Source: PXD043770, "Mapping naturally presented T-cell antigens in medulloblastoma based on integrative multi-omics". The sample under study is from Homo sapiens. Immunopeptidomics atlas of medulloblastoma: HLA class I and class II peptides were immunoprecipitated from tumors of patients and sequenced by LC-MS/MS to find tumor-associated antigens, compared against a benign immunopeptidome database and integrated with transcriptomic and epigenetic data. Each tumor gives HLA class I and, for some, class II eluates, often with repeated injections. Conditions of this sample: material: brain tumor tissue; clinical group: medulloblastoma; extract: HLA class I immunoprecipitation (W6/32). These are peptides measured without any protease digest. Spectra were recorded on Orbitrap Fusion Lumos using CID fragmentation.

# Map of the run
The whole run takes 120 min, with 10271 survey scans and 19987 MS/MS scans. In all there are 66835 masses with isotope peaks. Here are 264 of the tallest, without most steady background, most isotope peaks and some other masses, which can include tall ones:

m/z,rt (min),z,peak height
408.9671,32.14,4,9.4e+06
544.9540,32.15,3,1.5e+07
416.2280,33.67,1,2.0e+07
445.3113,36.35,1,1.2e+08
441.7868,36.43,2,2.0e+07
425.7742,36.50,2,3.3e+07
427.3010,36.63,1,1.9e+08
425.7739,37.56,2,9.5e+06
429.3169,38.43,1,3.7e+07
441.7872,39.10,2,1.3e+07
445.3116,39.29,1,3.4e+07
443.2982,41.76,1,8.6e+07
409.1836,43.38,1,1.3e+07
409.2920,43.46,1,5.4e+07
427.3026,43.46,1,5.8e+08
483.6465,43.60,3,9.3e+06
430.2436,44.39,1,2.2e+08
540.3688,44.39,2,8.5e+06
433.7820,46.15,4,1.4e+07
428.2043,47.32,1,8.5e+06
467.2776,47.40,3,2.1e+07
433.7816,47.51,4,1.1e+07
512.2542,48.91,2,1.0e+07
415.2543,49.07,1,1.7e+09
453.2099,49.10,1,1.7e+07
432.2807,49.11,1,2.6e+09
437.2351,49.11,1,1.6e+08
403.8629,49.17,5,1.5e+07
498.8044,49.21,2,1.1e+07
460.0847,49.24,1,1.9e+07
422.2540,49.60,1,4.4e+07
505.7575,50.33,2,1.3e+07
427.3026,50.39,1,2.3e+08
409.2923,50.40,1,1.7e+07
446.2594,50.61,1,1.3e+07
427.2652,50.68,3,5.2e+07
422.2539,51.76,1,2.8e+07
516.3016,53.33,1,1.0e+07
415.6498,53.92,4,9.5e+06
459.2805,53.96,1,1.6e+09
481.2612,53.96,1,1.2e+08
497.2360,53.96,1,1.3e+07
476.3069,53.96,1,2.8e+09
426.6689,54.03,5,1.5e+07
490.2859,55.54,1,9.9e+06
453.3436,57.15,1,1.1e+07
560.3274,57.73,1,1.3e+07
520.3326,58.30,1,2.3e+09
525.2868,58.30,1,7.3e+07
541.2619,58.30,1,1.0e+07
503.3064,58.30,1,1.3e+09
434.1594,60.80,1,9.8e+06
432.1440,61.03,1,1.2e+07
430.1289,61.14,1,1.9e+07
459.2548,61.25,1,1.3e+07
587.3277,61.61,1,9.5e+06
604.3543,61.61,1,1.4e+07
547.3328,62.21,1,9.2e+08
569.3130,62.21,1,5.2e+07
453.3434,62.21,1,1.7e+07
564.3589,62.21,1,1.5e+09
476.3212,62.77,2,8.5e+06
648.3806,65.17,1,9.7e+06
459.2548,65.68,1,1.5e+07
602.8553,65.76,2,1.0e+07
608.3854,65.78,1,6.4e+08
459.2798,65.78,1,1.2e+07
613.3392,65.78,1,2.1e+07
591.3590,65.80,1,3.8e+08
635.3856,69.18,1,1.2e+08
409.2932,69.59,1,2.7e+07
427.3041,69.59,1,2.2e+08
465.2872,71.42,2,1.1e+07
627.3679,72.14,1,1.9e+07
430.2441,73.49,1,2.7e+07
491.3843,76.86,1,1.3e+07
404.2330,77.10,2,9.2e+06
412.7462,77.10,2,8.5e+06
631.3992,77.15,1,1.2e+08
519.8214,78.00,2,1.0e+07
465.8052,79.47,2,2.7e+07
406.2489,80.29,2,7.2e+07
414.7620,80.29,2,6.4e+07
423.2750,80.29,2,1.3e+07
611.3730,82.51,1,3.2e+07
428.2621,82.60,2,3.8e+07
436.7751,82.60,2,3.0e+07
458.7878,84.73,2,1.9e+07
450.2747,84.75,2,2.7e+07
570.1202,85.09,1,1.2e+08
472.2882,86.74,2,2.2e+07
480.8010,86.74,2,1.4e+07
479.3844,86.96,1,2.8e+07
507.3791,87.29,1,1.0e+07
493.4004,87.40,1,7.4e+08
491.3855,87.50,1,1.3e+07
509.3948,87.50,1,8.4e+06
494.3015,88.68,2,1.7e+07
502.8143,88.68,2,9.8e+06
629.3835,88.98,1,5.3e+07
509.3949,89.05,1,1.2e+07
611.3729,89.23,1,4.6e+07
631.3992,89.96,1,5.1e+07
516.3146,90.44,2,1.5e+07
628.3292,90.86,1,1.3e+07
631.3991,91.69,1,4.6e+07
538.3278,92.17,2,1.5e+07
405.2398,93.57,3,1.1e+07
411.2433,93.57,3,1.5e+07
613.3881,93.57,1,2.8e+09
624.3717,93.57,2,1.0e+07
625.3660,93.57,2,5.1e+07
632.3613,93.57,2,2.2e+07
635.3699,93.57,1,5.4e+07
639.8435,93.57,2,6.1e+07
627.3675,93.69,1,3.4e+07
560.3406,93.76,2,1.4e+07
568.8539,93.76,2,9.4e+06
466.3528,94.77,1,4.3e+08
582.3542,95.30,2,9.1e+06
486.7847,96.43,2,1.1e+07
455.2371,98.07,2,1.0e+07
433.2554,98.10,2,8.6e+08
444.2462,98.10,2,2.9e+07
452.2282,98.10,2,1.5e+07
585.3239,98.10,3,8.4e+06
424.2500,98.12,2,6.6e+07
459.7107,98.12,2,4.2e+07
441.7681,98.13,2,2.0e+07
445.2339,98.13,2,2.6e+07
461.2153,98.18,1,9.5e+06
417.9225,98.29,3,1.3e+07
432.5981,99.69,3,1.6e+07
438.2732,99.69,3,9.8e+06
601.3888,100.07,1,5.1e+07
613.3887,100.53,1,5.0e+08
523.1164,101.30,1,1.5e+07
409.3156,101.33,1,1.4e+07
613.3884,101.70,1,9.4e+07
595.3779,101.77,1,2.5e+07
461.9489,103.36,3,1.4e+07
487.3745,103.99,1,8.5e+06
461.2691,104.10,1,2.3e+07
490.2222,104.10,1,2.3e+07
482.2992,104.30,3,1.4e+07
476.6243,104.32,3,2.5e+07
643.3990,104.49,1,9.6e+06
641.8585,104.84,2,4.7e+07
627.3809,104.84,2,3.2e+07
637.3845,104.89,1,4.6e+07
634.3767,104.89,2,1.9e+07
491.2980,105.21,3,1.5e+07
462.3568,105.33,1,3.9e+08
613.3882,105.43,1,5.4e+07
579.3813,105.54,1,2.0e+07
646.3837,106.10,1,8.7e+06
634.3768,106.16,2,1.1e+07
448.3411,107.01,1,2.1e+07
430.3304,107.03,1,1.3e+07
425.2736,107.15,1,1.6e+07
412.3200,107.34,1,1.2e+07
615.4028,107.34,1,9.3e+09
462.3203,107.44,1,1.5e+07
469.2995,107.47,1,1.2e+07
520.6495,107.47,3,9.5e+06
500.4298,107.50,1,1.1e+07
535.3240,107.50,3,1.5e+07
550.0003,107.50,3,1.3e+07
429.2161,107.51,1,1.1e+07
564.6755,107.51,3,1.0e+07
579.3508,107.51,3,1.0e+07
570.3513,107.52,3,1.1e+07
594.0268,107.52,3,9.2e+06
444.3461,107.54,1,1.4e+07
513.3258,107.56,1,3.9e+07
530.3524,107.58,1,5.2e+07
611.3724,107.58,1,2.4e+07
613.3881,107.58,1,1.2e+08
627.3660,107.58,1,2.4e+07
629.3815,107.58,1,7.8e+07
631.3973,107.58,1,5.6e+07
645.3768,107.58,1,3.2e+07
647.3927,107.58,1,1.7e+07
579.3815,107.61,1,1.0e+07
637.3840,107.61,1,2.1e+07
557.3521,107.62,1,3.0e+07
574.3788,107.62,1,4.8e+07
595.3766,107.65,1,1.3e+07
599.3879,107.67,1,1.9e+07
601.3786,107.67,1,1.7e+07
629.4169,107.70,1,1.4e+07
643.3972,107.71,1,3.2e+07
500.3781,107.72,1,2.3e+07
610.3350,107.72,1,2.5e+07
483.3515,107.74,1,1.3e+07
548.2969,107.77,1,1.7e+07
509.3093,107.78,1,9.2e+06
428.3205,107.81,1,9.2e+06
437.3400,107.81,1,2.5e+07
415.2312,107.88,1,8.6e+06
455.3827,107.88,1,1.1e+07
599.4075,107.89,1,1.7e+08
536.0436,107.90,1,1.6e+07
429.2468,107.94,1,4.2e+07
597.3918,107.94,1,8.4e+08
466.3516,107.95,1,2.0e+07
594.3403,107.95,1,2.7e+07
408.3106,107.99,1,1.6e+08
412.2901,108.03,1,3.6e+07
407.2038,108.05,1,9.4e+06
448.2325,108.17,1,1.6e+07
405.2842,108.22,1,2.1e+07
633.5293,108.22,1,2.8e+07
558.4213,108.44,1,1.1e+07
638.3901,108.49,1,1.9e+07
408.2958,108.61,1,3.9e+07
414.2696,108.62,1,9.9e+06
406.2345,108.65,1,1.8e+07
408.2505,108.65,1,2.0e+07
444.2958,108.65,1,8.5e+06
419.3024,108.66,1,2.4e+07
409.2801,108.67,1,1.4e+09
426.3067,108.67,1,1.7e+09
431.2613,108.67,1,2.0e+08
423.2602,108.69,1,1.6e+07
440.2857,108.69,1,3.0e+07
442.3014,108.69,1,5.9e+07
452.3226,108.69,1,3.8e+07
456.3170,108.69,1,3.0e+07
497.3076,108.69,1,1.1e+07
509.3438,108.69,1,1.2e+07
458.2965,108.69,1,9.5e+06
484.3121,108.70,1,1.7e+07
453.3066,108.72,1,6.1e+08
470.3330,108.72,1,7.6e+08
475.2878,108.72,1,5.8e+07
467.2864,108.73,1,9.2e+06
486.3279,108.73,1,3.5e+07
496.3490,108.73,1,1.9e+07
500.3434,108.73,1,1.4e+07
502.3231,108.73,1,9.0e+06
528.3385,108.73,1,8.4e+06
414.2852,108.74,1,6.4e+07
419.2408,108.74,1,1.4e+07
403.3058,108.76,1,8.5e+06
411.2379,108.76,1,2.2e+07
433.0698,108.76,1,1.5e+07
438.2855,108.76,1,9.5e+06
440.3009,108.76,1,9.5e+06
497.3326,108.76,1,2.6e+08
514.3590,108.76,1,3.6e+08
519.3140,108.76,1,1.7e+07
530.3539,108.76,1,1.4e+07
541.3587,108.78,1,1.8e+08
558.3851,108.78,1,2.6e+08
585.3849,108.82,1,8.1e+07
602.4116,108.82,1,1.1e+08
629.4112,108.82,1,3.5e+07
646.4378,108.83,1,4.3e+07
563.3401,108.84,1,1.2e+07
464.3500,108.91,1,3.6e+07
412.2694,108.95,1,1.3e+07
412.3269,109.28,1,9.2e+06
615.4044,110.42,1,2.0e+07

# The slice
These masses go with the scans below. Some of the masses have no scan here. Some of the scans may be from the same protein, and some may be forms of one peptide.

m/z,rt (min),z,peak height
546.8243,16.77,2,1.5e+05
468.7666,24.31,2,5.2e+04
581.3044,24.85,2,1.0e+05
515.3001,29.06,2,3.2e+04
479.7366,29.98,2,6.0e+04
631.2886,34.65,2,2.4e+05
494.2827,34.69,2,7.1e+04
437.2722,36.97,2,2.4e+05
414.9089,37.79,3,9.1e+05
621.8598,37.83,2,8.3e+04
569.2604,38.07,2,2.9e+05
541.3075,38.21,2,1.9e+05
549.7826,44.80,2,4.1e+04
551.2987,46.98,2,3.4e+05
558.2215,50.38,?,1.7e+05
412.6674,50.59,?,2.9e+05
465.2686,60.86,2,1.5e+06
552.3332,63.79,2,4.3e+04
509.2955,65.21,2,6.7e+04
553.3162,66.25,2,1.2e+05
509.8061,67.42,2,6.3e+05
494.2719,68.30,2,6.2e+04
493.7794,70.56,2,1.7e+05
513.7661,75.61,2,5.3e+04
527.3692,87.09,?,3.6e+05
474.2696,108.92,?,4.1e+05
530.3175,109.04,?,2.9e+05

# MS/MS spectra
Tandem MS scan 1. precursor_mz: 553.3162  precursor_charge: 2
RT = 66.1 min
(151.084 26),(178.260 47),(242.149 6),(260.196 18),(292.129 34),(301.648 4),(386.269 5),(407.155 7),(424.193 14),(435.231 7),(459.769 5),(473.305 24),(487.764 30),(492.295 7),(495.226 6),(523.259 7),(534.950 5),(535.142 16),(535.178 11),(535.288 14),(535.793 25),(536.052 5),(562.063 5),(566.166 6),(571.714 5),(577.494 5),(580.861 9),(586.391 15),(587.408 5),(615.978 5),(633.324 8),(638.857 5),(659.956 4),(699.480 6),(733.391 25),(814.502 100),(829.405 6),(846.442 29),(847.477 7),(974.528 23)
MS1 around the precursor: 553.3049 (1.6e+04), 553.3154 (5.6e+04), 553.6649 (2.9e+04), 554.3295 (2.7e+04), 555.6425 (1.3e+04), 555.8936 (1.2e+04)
Hits:
#1 YQDLLNVKL: 99%
From: Glial fibrillary acidic protein (GFAP, P14136)
Ions assigned: {"y2": 260.20, "b2": 292.13, "b3": 407.16, "y4": 473.31, "b8 2+": 487.76, "y5": 586.39, "b5": 633.32, "y6": 699.48, "y7": 814.50, "b7-NH3": 829.41, "b7": 846.44, "b8": 974.53}

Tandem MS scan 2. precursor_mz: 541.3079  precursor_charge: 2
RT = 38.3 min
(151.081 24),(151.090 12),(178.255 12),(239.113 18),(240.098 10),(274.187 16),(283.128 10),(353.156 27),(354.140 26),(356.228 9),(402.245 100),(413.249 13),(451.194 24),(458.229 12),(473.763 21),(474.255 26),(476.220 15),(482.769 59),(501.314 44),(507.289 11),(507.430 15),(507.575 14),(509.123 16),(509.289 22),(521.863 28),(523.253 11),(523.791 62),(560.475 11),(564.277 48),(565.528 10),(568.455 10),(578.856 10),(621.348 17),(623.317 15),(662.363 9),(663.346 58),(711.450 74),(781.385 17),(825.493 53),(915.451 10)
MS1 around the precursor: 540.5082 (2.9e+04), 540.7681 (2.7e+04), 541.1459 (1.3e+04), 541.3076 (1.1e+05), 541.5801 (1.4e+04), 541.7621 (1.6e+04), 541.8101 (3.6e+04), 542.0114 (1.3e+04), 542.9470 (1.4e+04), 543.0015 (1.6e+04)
Hits:
#1 QQNPLVQRV: 99%
From: Calcineurin subunit B type 1 (PPP3R1, P63098)
Ions assigned: {"b2-H2O": 239.11, "b2-NH3": 240.10, "y2": 274.19, "b3-H2O": 353.16, "b3-NH3": 354.14, "y6 2+": 356.23, "y3": 402.25, "y7 2+": 413.25, "b4-NH3": 451.19, "b8-H2O 2+": 473.76, "b8-NH3 2+": 474.26, "b8 2+": 482.77, "y4": 501.31, "b5-NH3": 564.28, "b6-H2O": 662.36, "b6-NH3": 663.35, "y6": 711.45, "y7": 825.49}

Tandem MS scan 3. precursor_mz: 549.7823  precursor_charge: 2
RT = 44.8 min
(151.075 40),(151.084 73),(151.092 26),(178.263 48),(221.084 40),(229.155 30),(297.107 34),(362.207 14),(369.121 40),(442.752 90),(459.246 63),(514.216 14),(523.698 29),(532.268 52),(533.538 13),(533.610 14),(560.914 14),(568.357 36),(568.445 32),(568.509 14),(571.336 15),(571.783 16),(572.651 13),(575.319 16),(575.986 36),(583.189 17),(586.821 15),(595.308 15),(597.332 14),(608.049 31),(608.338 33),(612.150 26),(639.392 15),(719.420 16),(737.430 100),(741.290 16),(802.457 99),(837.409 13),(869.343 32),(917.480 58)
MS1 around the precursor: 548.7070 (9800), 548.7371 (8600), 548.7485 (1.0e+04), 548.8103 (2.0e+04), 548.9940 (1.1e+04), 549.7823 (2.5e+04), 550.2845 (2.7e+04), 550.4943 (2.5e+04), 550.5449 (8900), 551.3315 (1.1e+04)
Hits:
#1 AVRIQAYDY: 99%
From: Rho-related GTP-binding protein RhoB (RHOB, P62745)
Ions assigned: {"y2": 297.11, "b8 2+": 459.25, "b5": 568.36, "b6": 639.39, "b7": 802.46, "b8": 917.48}

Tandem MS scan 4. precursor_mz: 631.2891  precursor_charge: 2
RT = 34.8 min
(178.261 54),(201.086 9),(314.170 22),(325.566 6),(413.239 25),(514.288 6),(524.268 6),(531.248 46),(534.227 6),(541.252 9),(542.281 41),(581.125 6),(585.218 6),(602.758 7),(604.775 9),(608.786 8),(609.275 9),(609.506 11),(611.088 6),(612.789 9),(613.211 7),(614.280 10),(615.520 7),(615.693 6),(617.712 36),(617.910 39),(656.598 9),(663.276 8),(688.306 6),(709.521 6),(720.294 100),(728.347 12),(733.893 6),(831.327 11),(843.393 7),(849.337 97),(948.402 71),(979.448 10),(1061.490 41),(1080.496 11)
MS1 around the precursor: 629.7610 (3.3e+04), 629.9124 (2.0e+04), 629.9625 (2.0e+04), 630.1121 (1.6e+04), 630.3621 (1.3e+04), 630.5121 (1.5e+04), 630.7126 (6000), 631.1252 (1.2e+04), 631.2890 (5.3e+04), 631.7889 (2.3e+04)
Hits:
#1 AEIVEGENHTY: 99%
From: Filamin-A (FLNA, P21333)
Ions assigned: {"b2": 201.09, "b3": 314.17, "b4": 413.24, "a5": 514.29, "b5-H2O": 524.27, "y9 2+": 531.25, "y4": 534.23, "b5": 542.28, "y5": 663.28, "y6": 720.29, "b7": 728.35, "y7-H2O": 831.33, "y7": 849.34, "y8": 948.40, "b9": 979.45, "y9": 1061.49, "b10": 1080.50}

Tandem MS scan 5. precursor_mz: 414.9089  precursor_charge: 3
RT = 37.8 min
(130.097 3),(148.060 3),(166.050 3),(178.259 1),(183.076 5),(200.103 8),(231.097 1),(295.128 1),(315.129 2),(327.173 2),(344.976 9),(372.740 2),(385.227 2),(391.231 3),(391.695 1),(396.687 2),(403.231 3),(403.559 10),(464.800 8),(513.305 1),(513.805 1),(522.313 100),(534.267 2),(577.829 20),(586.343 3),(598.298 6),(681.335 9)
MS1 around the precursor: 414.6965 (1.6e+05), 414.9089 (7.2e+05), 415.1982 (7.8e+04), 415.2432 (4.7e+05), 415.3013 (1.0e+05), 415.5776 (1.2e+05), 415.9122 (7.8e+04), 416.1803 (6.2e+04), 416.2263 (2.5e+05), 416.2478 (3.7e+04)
Hits:
#1 AQDLATVRQKL: 90%
From: Glial fibrillary acidic protein (GFAP, P14136)
Ions assigned: {"b2-NH3": 183.08, "b2": 200.10, "b3": 315.13, "y6 2+": 372.74, "y10 3+": 391.23, "y8 2+": 464.80, "y9-H2O 2+": 513.31, "y9-NH3 2+": 513.81, "y9 2+": 522.31, "y10-NH3 2+": 577.83, "y10 2+": 586.34}

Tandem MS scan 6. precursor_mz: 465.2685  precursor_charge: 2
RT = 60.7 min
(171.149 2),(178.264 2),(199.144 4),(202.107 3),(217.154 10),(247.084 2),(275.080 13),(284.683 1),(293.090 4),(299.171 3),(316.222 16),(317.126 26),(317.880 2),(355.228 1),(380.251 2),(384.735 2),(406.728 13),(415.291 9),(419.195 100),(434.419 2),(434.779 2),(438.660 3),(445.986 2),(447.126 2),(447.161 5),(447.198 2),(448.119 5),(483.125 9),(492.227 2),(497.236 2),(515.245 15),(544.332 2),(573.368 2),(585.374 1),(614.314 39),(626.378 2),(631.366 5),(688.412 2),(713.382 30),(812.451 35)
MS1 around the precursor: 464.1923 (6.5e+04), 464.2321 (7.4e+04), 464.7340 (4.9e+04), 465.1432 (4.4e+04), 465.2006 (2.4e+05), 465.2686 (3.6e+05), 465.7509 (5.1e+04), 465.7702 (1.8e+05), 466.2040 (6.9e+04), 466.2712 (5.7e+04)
Hits:
#1 GQISEVVVV: 99%
From: Cold-inducible RNA-binding protein (CIRBP, Q14011)
Ions assigned: {"y2-H2O": 199.14, "y2": 217.15, "b3": 299.17, "y3": 316.22, "y4": 415.29, "b5-H2O": 497.24, "b5": 515.25, "y5": 544.33, "b6": 614.31, "y6": 631.37, "b7": 713.38, "b8": 812.45}

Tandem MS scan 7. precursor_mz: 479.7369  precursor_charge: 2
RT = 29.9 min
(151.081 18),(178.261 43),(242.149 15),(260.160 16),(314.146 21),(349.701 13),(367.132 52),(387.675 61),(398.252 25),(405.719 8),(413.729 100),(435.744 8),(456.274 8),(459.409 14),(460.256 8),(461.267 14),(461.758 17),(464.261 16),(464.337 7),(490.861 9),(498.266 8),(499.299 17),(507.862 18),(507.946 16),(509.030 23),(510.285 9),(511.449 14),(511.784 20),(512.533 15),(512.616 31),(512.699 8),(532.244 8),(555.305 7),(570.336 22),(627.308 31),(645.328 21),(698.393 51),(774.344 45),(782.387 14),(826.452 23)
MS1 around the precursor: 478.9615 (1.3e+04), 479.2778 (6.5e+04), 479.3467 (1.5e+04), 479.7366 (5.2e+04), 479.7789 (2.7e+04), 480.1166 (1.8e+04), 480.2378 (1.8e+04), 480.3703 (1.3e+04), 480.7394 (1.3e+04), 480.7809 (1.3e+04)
Hits:
#1 ALM(ox)EAIHSA: 99%
From: Protein cordon-bleu (COBL, O75128)
Ions assigned: {"y3": 314.15, "y7 2+": 387.68, "y5": 498.27, "b5": 532.24, "y6": 627.31, "b6": 645.33, "y7": 774.34, "b7": 782.39}

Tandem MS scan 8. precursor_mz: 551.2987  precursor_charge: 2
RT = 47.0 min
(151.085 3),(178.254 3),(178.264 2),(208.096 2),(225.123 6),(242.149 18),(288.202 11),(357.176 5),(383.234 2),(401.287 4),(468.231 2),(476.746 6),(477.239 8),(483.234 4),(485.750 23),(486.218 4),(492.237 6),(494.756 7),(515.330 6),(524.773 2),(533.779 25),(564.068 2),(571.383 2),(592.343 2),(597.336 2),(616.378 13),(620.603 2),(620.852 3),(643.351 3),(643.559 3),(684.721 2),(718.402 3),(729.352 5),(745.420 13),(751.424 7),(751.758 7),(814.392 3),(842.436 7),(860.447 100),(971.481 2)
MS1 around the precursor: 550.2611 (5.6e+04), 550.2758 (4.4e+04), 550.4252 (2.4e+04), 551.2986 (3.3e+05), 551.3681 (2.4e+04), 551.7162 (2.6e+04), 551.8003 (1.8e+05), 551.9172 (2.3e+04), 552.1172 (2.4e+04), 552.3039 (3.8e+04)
Hits:
#1 LQDETNLRL: 99%
From: Glial fibrillary acidic protein (GFAP, P14136)
Ions assigned: {"b2-NH3": 225.12, "b2": 242.15, "y2": 288.20, "b3": 357.18, "y3": 401.29, "b8-H2O 2+": 476.75, "b8-NH3 2+": 477.24, "b8 2+": 485.75, "b4": 486.22, "y8 2+": 494.76, "y4": 515.33, "y5": 616.38, "y6": 745.42, "b7": 814.39, "y7-H2O": 842.44, "y7": 860.45, "y8-NH3": 971.48}

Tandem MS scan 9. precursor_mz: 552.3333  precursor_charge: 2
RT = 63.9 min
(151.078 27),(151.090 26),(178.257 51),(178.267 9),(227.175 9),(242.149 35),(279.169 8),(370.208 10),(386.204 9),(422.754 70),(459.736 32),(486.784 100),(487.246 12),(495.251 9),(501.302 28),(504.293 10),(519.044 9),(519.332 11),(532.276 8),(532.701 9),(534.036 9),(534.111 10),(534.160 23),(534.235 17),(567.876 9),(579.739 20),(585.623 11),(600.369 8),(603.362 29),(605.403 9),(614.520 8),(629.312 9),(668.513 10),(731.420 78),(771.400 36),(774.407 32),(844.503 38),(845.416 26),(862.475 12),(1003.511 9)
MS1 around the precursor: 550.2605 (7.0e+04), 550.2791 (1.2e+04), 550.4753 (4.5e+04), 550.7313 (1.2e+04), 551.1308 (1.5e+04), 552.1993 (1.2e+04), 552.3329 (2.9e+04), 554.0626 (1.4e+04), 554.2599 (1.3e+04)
Hits:
#1 RAYIVQLQI: 99%
From: Splicing factor 1 (SF1, Q15637)
Ions assigned: {"y2-H2O": 242.15, "internal-QLQ": 370.21, "b7 2+": 422.75, "b8 2+": 486.78, "y4": 501.30, "b4": 504.29, "y5": 600.37, "b5": 603.36, "b6": 731.42, "b7": 844.50}

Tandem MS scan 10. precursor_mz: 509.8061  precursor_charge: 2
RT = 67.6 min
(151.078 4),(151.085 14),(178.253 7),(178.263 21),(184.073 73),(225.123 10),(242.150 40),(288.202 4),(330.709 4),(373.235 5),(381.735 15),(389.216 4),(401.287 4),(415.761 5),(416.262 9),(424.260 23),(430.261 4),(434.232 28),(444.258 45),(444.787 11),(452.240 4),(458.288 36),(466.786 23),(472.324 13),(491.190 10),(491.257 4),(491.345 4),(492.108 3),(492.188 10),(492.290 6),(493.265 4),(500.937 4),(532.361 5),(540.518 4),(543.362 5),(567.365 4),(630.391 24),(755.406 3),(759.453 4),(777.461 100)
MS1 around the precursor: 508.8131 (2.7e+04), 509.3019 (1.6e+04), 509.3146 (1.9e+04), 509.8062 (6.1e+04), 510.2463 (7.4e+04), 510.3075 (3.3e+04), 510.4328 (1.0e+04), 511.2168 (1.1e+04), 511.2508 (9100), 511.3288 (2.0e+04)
Hits:
#1 LQFSAALRL: 99%
From: Broad substrate specificity ATP-binding cassette transporter ABCG2 (ABCG2, Q9UNQ0)
Ions assigned: {"b2-NH3": 225.12, "b2": 242.15, "y2": 288.20, "b3": 389.22, "y3": 401.29, "b8 2+": 444.26, "y4": 472.32, "y5": 543.36, "y6": 630.39, "y7-H2O": 759.45, "y7": 777.46}

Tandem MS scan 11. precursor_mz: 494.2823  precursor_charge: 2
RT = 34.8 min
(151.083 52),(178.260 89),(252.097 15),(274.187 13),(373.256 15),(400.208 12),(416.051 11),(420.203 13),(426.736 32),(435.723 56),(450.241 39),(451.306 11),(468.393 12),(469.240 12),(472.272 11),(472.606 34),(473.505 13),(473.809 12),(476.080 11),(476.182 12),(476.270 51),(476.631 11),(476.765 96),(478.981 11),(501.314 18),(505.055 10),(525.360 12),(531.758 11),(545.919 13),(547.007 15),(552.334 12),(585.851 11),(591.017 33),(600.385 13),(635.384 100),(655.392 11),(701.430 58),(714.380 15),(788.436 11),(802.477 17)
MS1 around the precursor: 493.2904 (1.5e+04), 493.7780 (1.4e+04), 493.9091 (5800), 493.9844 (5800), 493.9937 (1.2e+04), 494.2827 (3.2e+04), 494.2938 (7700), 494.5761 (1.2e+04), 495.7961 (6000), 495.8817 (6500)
Hits:
#1 GQTTVQVRV: 99%
From: RNA-binding E3 ubiquitin-protein ligase MEX3C (MEX3C, Q5U5Q3)
Ions assigned: {"y2": 274.19, "y3": 373.26, "b8-H2O 2+": 426.74, "b5-H2O": 469.24, "y4": 501.31, "y5": 600.39, "y6": 701.43, "b7": 714.38, "y7": 802.48}

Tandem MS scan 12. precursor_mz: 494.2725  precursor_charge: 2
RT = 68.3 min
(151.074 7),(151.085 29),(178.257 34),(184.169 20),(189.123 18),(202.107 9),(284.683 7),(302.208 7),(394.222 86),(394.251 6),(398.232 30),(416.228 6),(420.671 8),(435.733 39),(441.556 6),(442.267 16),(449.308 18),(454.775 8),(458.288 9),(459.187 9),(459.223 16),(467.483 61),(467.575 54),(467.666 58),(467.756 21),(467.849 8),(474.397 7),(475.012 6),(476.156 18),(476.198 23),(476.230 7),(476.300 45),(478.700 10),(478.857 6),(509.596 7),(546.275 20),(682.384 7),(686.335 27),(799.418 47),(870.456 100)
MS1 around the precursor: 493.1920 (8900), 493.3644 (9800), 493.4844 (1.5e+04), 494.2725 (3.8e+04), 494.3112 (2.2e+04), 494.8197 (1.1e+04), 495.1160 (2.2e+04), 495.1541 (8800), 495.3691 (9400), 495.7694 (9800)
Hits:
#1 SLIQDEIAV: 98%
From: Microtubule-associated protein 2 (MAP2, P11137)
Ions assigned: {"y2": 189.12, "y3": 302.21, "b4": 442.27, "y5": 546.28, "b6": 686.34, "b7": 799.42, "b8": 870.46}

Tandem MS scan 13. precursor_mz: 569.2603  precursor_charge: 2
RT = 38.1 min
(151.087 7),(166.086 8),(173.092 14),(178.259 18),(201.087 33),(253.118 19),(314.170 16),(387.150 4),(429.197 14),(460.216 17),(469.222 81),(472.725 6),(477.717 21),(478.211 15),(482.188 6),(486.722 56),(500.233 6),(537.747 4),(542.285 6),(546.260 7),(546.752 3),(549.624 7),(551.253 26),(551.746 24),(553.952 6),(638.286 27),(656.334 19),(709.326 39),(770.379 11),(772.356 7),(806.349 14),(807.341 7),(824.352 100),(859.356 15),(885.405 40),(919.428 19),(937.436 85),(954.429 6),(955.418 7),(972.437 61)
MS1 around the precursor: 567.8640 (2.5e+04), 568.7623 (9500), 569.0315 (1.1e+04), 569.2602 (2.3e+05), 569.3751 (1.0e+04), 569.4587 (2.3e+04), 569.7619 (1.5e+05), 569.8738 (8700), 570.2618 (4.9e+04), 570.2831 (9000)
Hits:
#1 AEIDARNDSF: 99%
From: Spectrin beta chain, non-erythrocytic 1 (SPTBN1, Q01082)
Ions assigned: {"y1": 166.09, "a2": 173.09, "b2": 201.09, "y2": 253.12, "b3": 314.17, "b4": 429.20, "y8-H2O 2+": 460.22, "y8 2+": 469.22, "b9-H2O 2+": 477.72, "b9-NH3 2+": 478.21, "y4": 482.19, "b9 2+": 486.72, "b5": 500.23, "y5": 638.29, "b6": 656.33, "y6": 709.33, "b7": 770.38, "y7-H2O": 806.35, "y7": 824.35, "b8": 885.41, "y8-H2O": 919.43, "y8": 937.44, "b9-H2O": 954.43, "b9-NH3": 955.42, "b9": 972.44}

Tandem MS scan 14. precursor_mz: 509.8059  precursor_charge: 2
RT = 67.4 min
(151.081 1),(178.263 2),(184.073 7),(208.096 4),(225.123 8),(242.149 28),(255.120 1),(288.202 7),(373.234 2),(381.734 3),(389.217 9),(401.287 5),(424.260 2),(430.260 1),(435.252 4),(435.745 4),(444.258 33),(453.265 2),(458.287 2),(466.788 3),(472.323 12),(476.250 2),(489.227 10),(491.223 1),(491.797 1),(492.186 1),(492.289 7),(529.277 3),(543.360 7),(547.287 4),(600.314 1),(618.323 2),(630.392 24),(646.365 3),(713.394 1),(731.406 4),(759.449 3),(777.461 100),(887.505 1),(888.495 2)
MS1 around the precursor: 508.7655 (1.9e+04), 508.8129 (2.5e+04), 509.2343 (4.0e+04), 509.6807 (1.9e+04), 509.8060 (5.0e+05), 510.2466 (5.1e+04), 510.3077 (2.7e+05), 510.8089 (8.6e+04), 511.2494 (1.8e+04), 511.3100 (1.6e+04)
Same precursor as scan 10 and at about the same time. The peaks in common include scan 10's b3, b8 2+, y2, y3, y4, y5, y6 and y7.
Hits:
#1 LQFSAALRL: 99%
From: Broad substrate specificity ATP-binding cassette transporter ABCG2 (ABCG2, Q9UNQ0)
Ions assigned: {"b2-NH3": 225.12, "b2": 242.15, "y2": 288.20, "b3": 389.22, "y3": 401.29, "b8-H2O 2+": 435.25, "b8-NH3 2+": 435.75, "b8 2+": 444.26, "y8 2+": 453.27, "y4": 472.32, "b4": 476.25, "b5-H2O": 529.28, "y5": 543.36, "b5": 547.29, "b6-H2O": 600.31, "b6": 618.32, "y6": 630.39, "b7-H2O": 713.39, "b7": 731.41, "y7-H2O": 759.45, "y7": 777.46, "b8": 887.51, "y8-NH3": 888.50}

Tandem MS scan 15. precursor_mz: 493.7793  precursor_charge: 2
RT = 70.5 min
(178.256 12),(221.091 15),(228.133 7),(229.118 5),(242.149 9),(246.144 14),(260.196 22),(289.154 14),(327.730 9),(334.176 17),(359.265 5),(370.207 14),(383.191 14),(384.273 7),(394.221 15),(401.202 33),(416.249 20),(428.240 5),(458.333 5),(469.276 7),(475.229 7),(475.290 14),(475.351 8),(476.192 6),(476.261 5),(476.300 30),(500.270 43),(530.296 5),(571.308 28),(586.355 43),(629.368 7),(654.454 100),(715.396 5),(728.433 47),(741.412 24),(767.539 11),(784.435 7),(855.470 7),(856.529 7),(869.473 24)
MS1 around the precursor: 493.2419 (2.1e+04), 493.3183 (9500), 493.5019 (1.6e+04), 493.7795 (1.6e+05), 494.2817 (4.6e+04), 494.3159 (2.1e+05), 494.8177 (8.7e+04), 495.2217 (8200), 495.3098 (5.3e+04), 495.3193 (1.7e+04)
Hits:
#1 SLAEVAGLQV: 99%
From: Phosphatidylinositol 3,4,5-trisphosphate-dependent Rac exchanger 1 protein (PREX1, Q8TCU6)
Ions assigned: {"y2-H2O": 228.13, "y2-NH3": 229.12, "internal-AGL": 242.15, "y2": 246.14, "internal-AGLQ": 370.21, "b4-H2O": 383.19, "b4": 401.20, "y4": 416.25, "b5": 500.27, "b6": 571.31, "y6": 586.36, "y7": 715.40, "b8": 741.41, "b9": 869.47}
Another precursor seems to contribute: YGLPVVVKL (2+, m/z 494.32): b2 221.09, y2 260.20, b3 334.18, y3 359.27, y4 458.33, b5 530.30, b6 629.37, y6 654.45, b7 728.43, y7 767.54, b8 856.53

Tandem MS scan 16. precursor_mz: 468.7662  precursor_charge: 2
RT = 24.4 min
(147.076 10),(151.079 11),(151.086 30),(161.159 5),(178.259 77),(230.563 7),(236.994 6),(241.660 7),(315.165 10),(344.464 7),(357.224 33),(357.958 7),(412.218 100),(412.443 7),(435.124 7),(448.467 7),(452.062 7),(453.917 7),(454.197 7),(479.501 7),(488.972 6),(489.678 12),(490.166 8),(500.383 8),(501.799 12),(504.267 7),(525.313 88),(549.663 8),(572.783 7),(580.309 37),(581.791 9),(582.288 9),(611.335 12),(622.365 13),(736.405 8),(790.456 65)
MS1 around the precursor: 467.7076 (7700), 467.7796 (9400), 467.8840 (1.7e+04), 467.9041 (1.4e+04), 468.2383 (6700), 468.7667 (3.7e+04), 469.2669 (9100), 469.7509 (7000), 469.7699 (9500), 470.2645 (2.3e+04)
Hits:
#1 VTRPAPPAQ: 99%
From: Epsin-2 (EPN2, O95208)
Ions assigned: {"y1": 147.08, "y3": 315.17, "b3": 357.22, "y4": 412.22, "b5": 525.31, "y6": 580.31, "b6": 622.37, "y7": 736.41, "b8": 790.46}

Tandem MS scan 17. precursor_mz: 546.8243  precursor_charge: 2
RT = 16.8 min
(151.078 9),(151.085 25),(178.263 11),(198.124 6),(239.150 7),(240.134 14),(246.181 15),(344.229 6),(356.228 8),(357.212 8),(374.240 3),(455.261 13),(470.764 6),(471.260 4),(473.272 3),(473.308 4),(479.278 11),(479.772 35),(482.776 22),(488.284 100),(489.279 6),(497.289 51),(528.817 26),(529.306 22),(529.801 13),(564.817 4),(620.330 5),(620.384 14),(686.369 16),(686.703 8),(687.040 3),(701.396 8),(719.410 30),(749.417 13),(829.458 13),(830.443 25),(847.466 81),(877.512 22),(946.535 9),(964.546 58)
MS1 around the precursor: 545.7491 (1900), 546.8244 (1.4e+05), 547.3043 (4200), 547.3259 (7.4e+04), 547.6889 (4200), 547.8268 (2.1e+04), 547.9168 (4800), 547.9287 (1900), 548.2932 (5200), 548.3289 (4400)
Hits:
#1 KSKEFVQKV: 99%
From: Choline-phosphate cytidylyltransferase A (PCYT1A, P49585)
Ions assigned: {"b2-H2O": 198.12, "y2": 246.18, "b3": 344.23, "y3-H2O": 356.23, "y3-NH3": 357.21, "y3": 374.24, "b4-H2O": 455.26, "b4": 473.27, "y4": 473.31, "b8-H2O 2+": 479.28, "b8-NH3 2+": 479.77, "y8 2+": 482.78, "b8 2+": 488.28, "b6-H2O": 701.40, "b6": 719.41, "y6": 749.42, "b7-H2O": 829.46, "b7-NH3": 830.44, "b7": 847.47, "y7": 877.51, "y8-H2O": 946.54, "y8": 964.55}

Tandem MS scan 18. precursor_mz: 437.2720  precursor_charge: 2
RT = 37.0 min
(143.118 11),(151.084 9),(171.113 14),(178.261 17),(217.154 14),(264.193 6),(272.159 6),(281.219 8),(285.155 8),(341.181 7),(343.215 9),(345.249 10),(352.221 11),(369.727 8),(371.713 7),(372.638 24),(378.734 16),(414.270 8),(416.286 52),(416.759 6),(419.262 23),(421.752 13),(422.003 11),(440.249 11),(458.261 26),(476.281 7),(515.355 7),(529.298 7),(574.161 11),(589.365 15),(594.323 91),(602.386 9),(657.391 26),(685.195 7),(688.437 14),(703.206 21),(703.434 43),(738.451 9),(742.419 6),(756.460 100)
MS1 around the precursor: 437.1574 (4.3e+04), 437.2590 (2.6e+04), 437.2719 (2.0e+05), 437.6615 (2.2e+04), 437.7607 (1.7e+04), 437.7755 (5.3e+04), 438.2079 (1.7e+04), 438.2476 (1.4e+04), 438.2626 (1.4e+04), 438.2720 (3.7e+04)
Hits:
#1 AVTSVAKVV: 99%
From: Interferon alpha-inducible protein 27, mitochondrial (IFI27, P40305)
Ions assigned: {"a2": 143.12, "b2": 171.11, "y2": 217.15, "b3": 272.16, "b4-H2O": 341.18, "y7-H2O 2+": 343.22, "y3": 345.25, "y7 2+": 352.22, "b8-H2O 2+": 369.73, "b8 2+": 378.73, "y4": 416.29, "b5-H2O": 440.25, "b5": 458.26, "y5": 515.36, "b6": 529.30, "y6": 602.39, "b7": 657.39, "y7": 703.43, "b8-H2O": 738.45, "b8": 756.46}

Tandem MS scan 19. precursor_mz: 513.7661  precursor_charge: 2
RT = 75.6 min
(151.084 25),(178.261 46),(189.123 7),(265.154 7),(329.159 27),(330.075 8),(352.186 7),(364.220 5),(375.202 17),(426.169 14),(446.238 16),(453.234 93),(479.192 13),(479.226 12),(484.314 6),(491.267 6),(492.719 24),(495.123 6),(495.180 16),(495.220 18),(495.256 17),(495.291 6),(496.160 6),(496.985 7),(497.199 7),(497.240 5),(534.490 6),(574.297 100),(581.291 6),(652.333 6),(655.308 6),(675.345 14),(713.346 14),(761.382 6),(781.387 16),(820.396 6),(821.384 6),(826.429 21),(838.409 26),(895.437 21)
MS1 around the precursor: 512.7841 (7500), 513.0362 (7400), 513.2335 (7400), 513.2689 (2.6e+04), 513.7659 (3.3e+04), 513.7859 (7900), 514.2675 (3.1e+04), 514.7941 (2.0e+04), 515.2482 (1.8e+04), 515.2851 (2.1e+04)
Hits:
#1 NLFAQTYGL: 99%
From: Ubiquitin-like modifier-activating enzyme 1 (UBA1, P22314)
Ions assigned: {"y2": 189.12, "y3": 352.19, "b3": 375.20, "b4": 446.24, "y4": 453.23, "b5": 574.30, "y5": 581.29, "y6": 652.33, "b6": 675.35, "y7-H2O": 781.39, "b7-H2O": 820.40, "b7-NH3": 821.38, "b7": 838.41, "b8": 895.44}

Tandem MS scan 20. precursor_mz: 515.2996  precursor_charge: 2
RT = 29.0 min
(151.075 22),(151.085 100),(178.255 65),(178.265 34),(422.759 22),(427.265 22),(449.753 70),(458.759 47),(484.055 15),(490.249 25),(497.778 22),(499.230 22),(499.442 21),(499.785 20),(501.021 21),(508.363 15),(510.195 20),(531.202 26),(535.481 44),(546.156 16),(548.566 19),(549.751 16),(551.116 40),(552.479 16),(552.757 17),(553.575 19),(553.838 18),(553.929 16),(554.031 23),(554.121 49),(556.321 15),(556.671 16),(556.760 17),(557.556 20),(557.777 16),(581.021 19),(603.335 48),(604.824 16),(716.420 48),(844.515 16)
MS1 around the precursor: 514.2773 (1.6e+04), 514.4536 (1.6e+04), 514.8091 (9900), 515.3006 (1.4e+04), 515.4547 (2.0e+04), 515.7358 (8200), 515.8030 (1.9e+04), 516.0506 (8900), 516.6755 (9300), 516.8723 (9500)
Hits:
#1 GQKIIKDDI: 99%
From: Nesprin-2 (SYNE2, Q8WXH0)
Ions assigned: {"y7 2+": 422.76, "b4": 427.27, "b8 2+": 449.75, "y4": 490.25, "y5": 603.34, "y6": 716.42, "y7": 844.52}

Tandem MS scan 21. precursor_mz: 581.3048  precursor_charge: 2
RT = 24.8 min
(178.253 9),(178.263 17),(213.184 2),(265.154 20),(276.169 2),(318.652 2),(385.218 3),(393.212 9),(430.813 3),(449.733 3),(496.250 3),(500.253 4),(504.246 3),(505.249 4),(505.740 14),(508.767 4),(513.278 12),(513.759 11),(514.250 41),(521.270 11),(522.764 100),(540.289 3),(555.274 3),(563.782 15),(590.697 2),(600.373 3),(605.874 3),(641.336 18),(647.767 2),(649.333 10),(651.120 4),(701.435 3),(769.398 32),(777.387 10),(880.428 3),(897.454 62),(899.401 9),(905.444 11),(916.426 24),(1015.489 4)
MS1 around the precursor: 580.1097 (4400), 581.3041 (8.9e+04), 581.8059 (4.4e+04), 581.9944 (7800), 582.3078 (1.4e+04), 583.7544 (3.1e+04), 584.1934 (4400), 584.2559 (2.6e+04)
Hits:
#1 KQQQQQQFV: 99%
From: PRELI domain-containing protein 1, mitochondrial (PRELID1, Q9Y255)
Ions assigned: {"y2": 265.15, "b3": 385.22, "y3": 393.21, "b4-NH3": 496.25, "y4-NH3": 504.25, "b4": 513.28, "b8-H2O 2+": 513.76, "b8-NH3 2+": 514.25, "y4": 521.27, "b8 2+": 522.76, "b5": 641.34, "y5": 649.33, "b6": 769.40, "y6": 777.39, "b7-NH3": 880.43, "b7": 897.45, "y7": 905.44}

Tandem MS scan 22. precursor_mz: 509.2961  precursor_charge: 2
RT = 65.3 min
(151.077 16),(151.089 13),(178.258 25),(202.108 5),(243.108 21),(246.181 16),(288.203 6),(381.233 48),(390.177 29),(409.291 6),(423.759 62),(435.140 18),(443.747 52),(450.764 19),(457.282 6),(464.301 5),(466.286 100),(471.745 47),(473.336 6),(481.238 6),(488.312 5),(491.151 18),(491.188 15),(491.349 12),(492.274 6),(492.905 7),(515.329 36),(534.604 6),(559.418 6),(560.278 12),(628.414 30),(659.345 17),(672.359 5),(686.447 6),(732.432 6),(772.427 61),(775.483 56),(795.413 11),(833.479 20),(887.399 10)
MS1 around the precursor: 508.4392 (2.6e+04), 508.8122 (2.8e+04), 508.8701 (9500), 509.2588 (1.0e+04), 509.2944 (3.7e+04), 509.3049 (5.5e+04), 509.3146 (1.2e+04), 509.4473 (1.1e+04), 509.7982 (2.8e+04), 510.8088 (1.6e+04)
Hits:
#1 NQFLGGLRI: 99%
From: Synaptotagmin-like protein 2 (SYTL2, Q9HCH5)
Ions assigned: {"b2": 243.11, "y2": 288.20, "b3": 390.18, "b8 2+": 443.75, "y5": 515.33, "b5": 560.28, "y6": 628.41, "y7": 775.48}

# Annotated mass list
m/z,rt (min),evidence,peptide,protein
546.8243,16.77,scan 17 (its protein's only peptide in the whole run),KSKEFVQKV,PCYT1A (rests on one peptide)
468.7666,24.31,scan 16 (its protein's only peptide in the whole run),VTRPAPPAQ,EPN2 (rests on one peptide)
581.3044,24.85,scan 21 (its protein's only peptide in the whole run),KQQQQQQFV,PRELID1 (rests on one peptide)
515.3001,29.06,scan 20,GQKIIKDDI,SYNE2
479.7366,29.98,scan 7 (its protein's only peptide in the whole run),ALM(ox)EAIHSA,COBL (rests on one peptide)
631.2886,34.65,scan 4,AEIVEGENHTY,FLNA
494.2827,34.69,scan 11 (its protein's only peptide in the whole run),GQTTVQVRV,MEX3C (rests on one peptide)
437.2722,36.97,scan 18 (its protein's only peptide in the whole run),AVTSVAKVV,IFI27 (rests on one peptide)
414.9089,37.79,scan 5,AQDLATVRQKL,GFAP
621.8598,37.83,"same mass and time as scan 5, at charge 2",AQDLATVRQKL,GFAP
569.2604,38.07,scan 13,AEIDARNDSF,SPTBN1
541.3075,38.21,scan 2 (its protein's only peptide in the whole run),QQNPLVQRV,PPP3R1 (rests on one peptide)
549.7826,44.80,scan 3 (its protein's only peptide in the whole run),AVRIQAYDY,RHOB (rests on one peptide)
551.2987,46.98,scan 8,LQDETNLRL,GFAP
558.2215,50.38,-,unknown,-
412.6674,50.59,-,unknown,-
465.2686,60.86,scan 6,GQISEVVVV,CIRBP
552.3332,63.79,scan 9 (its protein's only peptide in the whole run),RAYIVQLQI,SF1 (rests on one peptide)
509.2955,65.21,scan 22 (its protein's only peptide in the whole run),NQFLGGLRI,SYTL2 (rests on one peptide)
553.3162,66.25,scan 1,YQDLLNVKL,GFAP
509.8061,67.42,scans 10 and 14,LQFSAALRL,ABCG2
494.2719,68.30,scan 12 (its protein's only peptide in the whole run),SLIQDEIAV,MAP2 (rests on one peptide)
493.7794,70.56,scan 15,SLAEVAGLQV,PREX1
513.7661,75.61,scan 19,NLFAQTYGL,UBA1
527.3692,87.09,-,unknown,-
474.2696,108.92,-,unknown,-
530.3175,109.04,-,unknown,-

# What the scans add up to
- Scans 1, 5 and 8: 3 peptides of Glial fibrillary acidic protein (GFAP, P14136). These scans cover residues 145-163 and 349-357 of its 432 residues.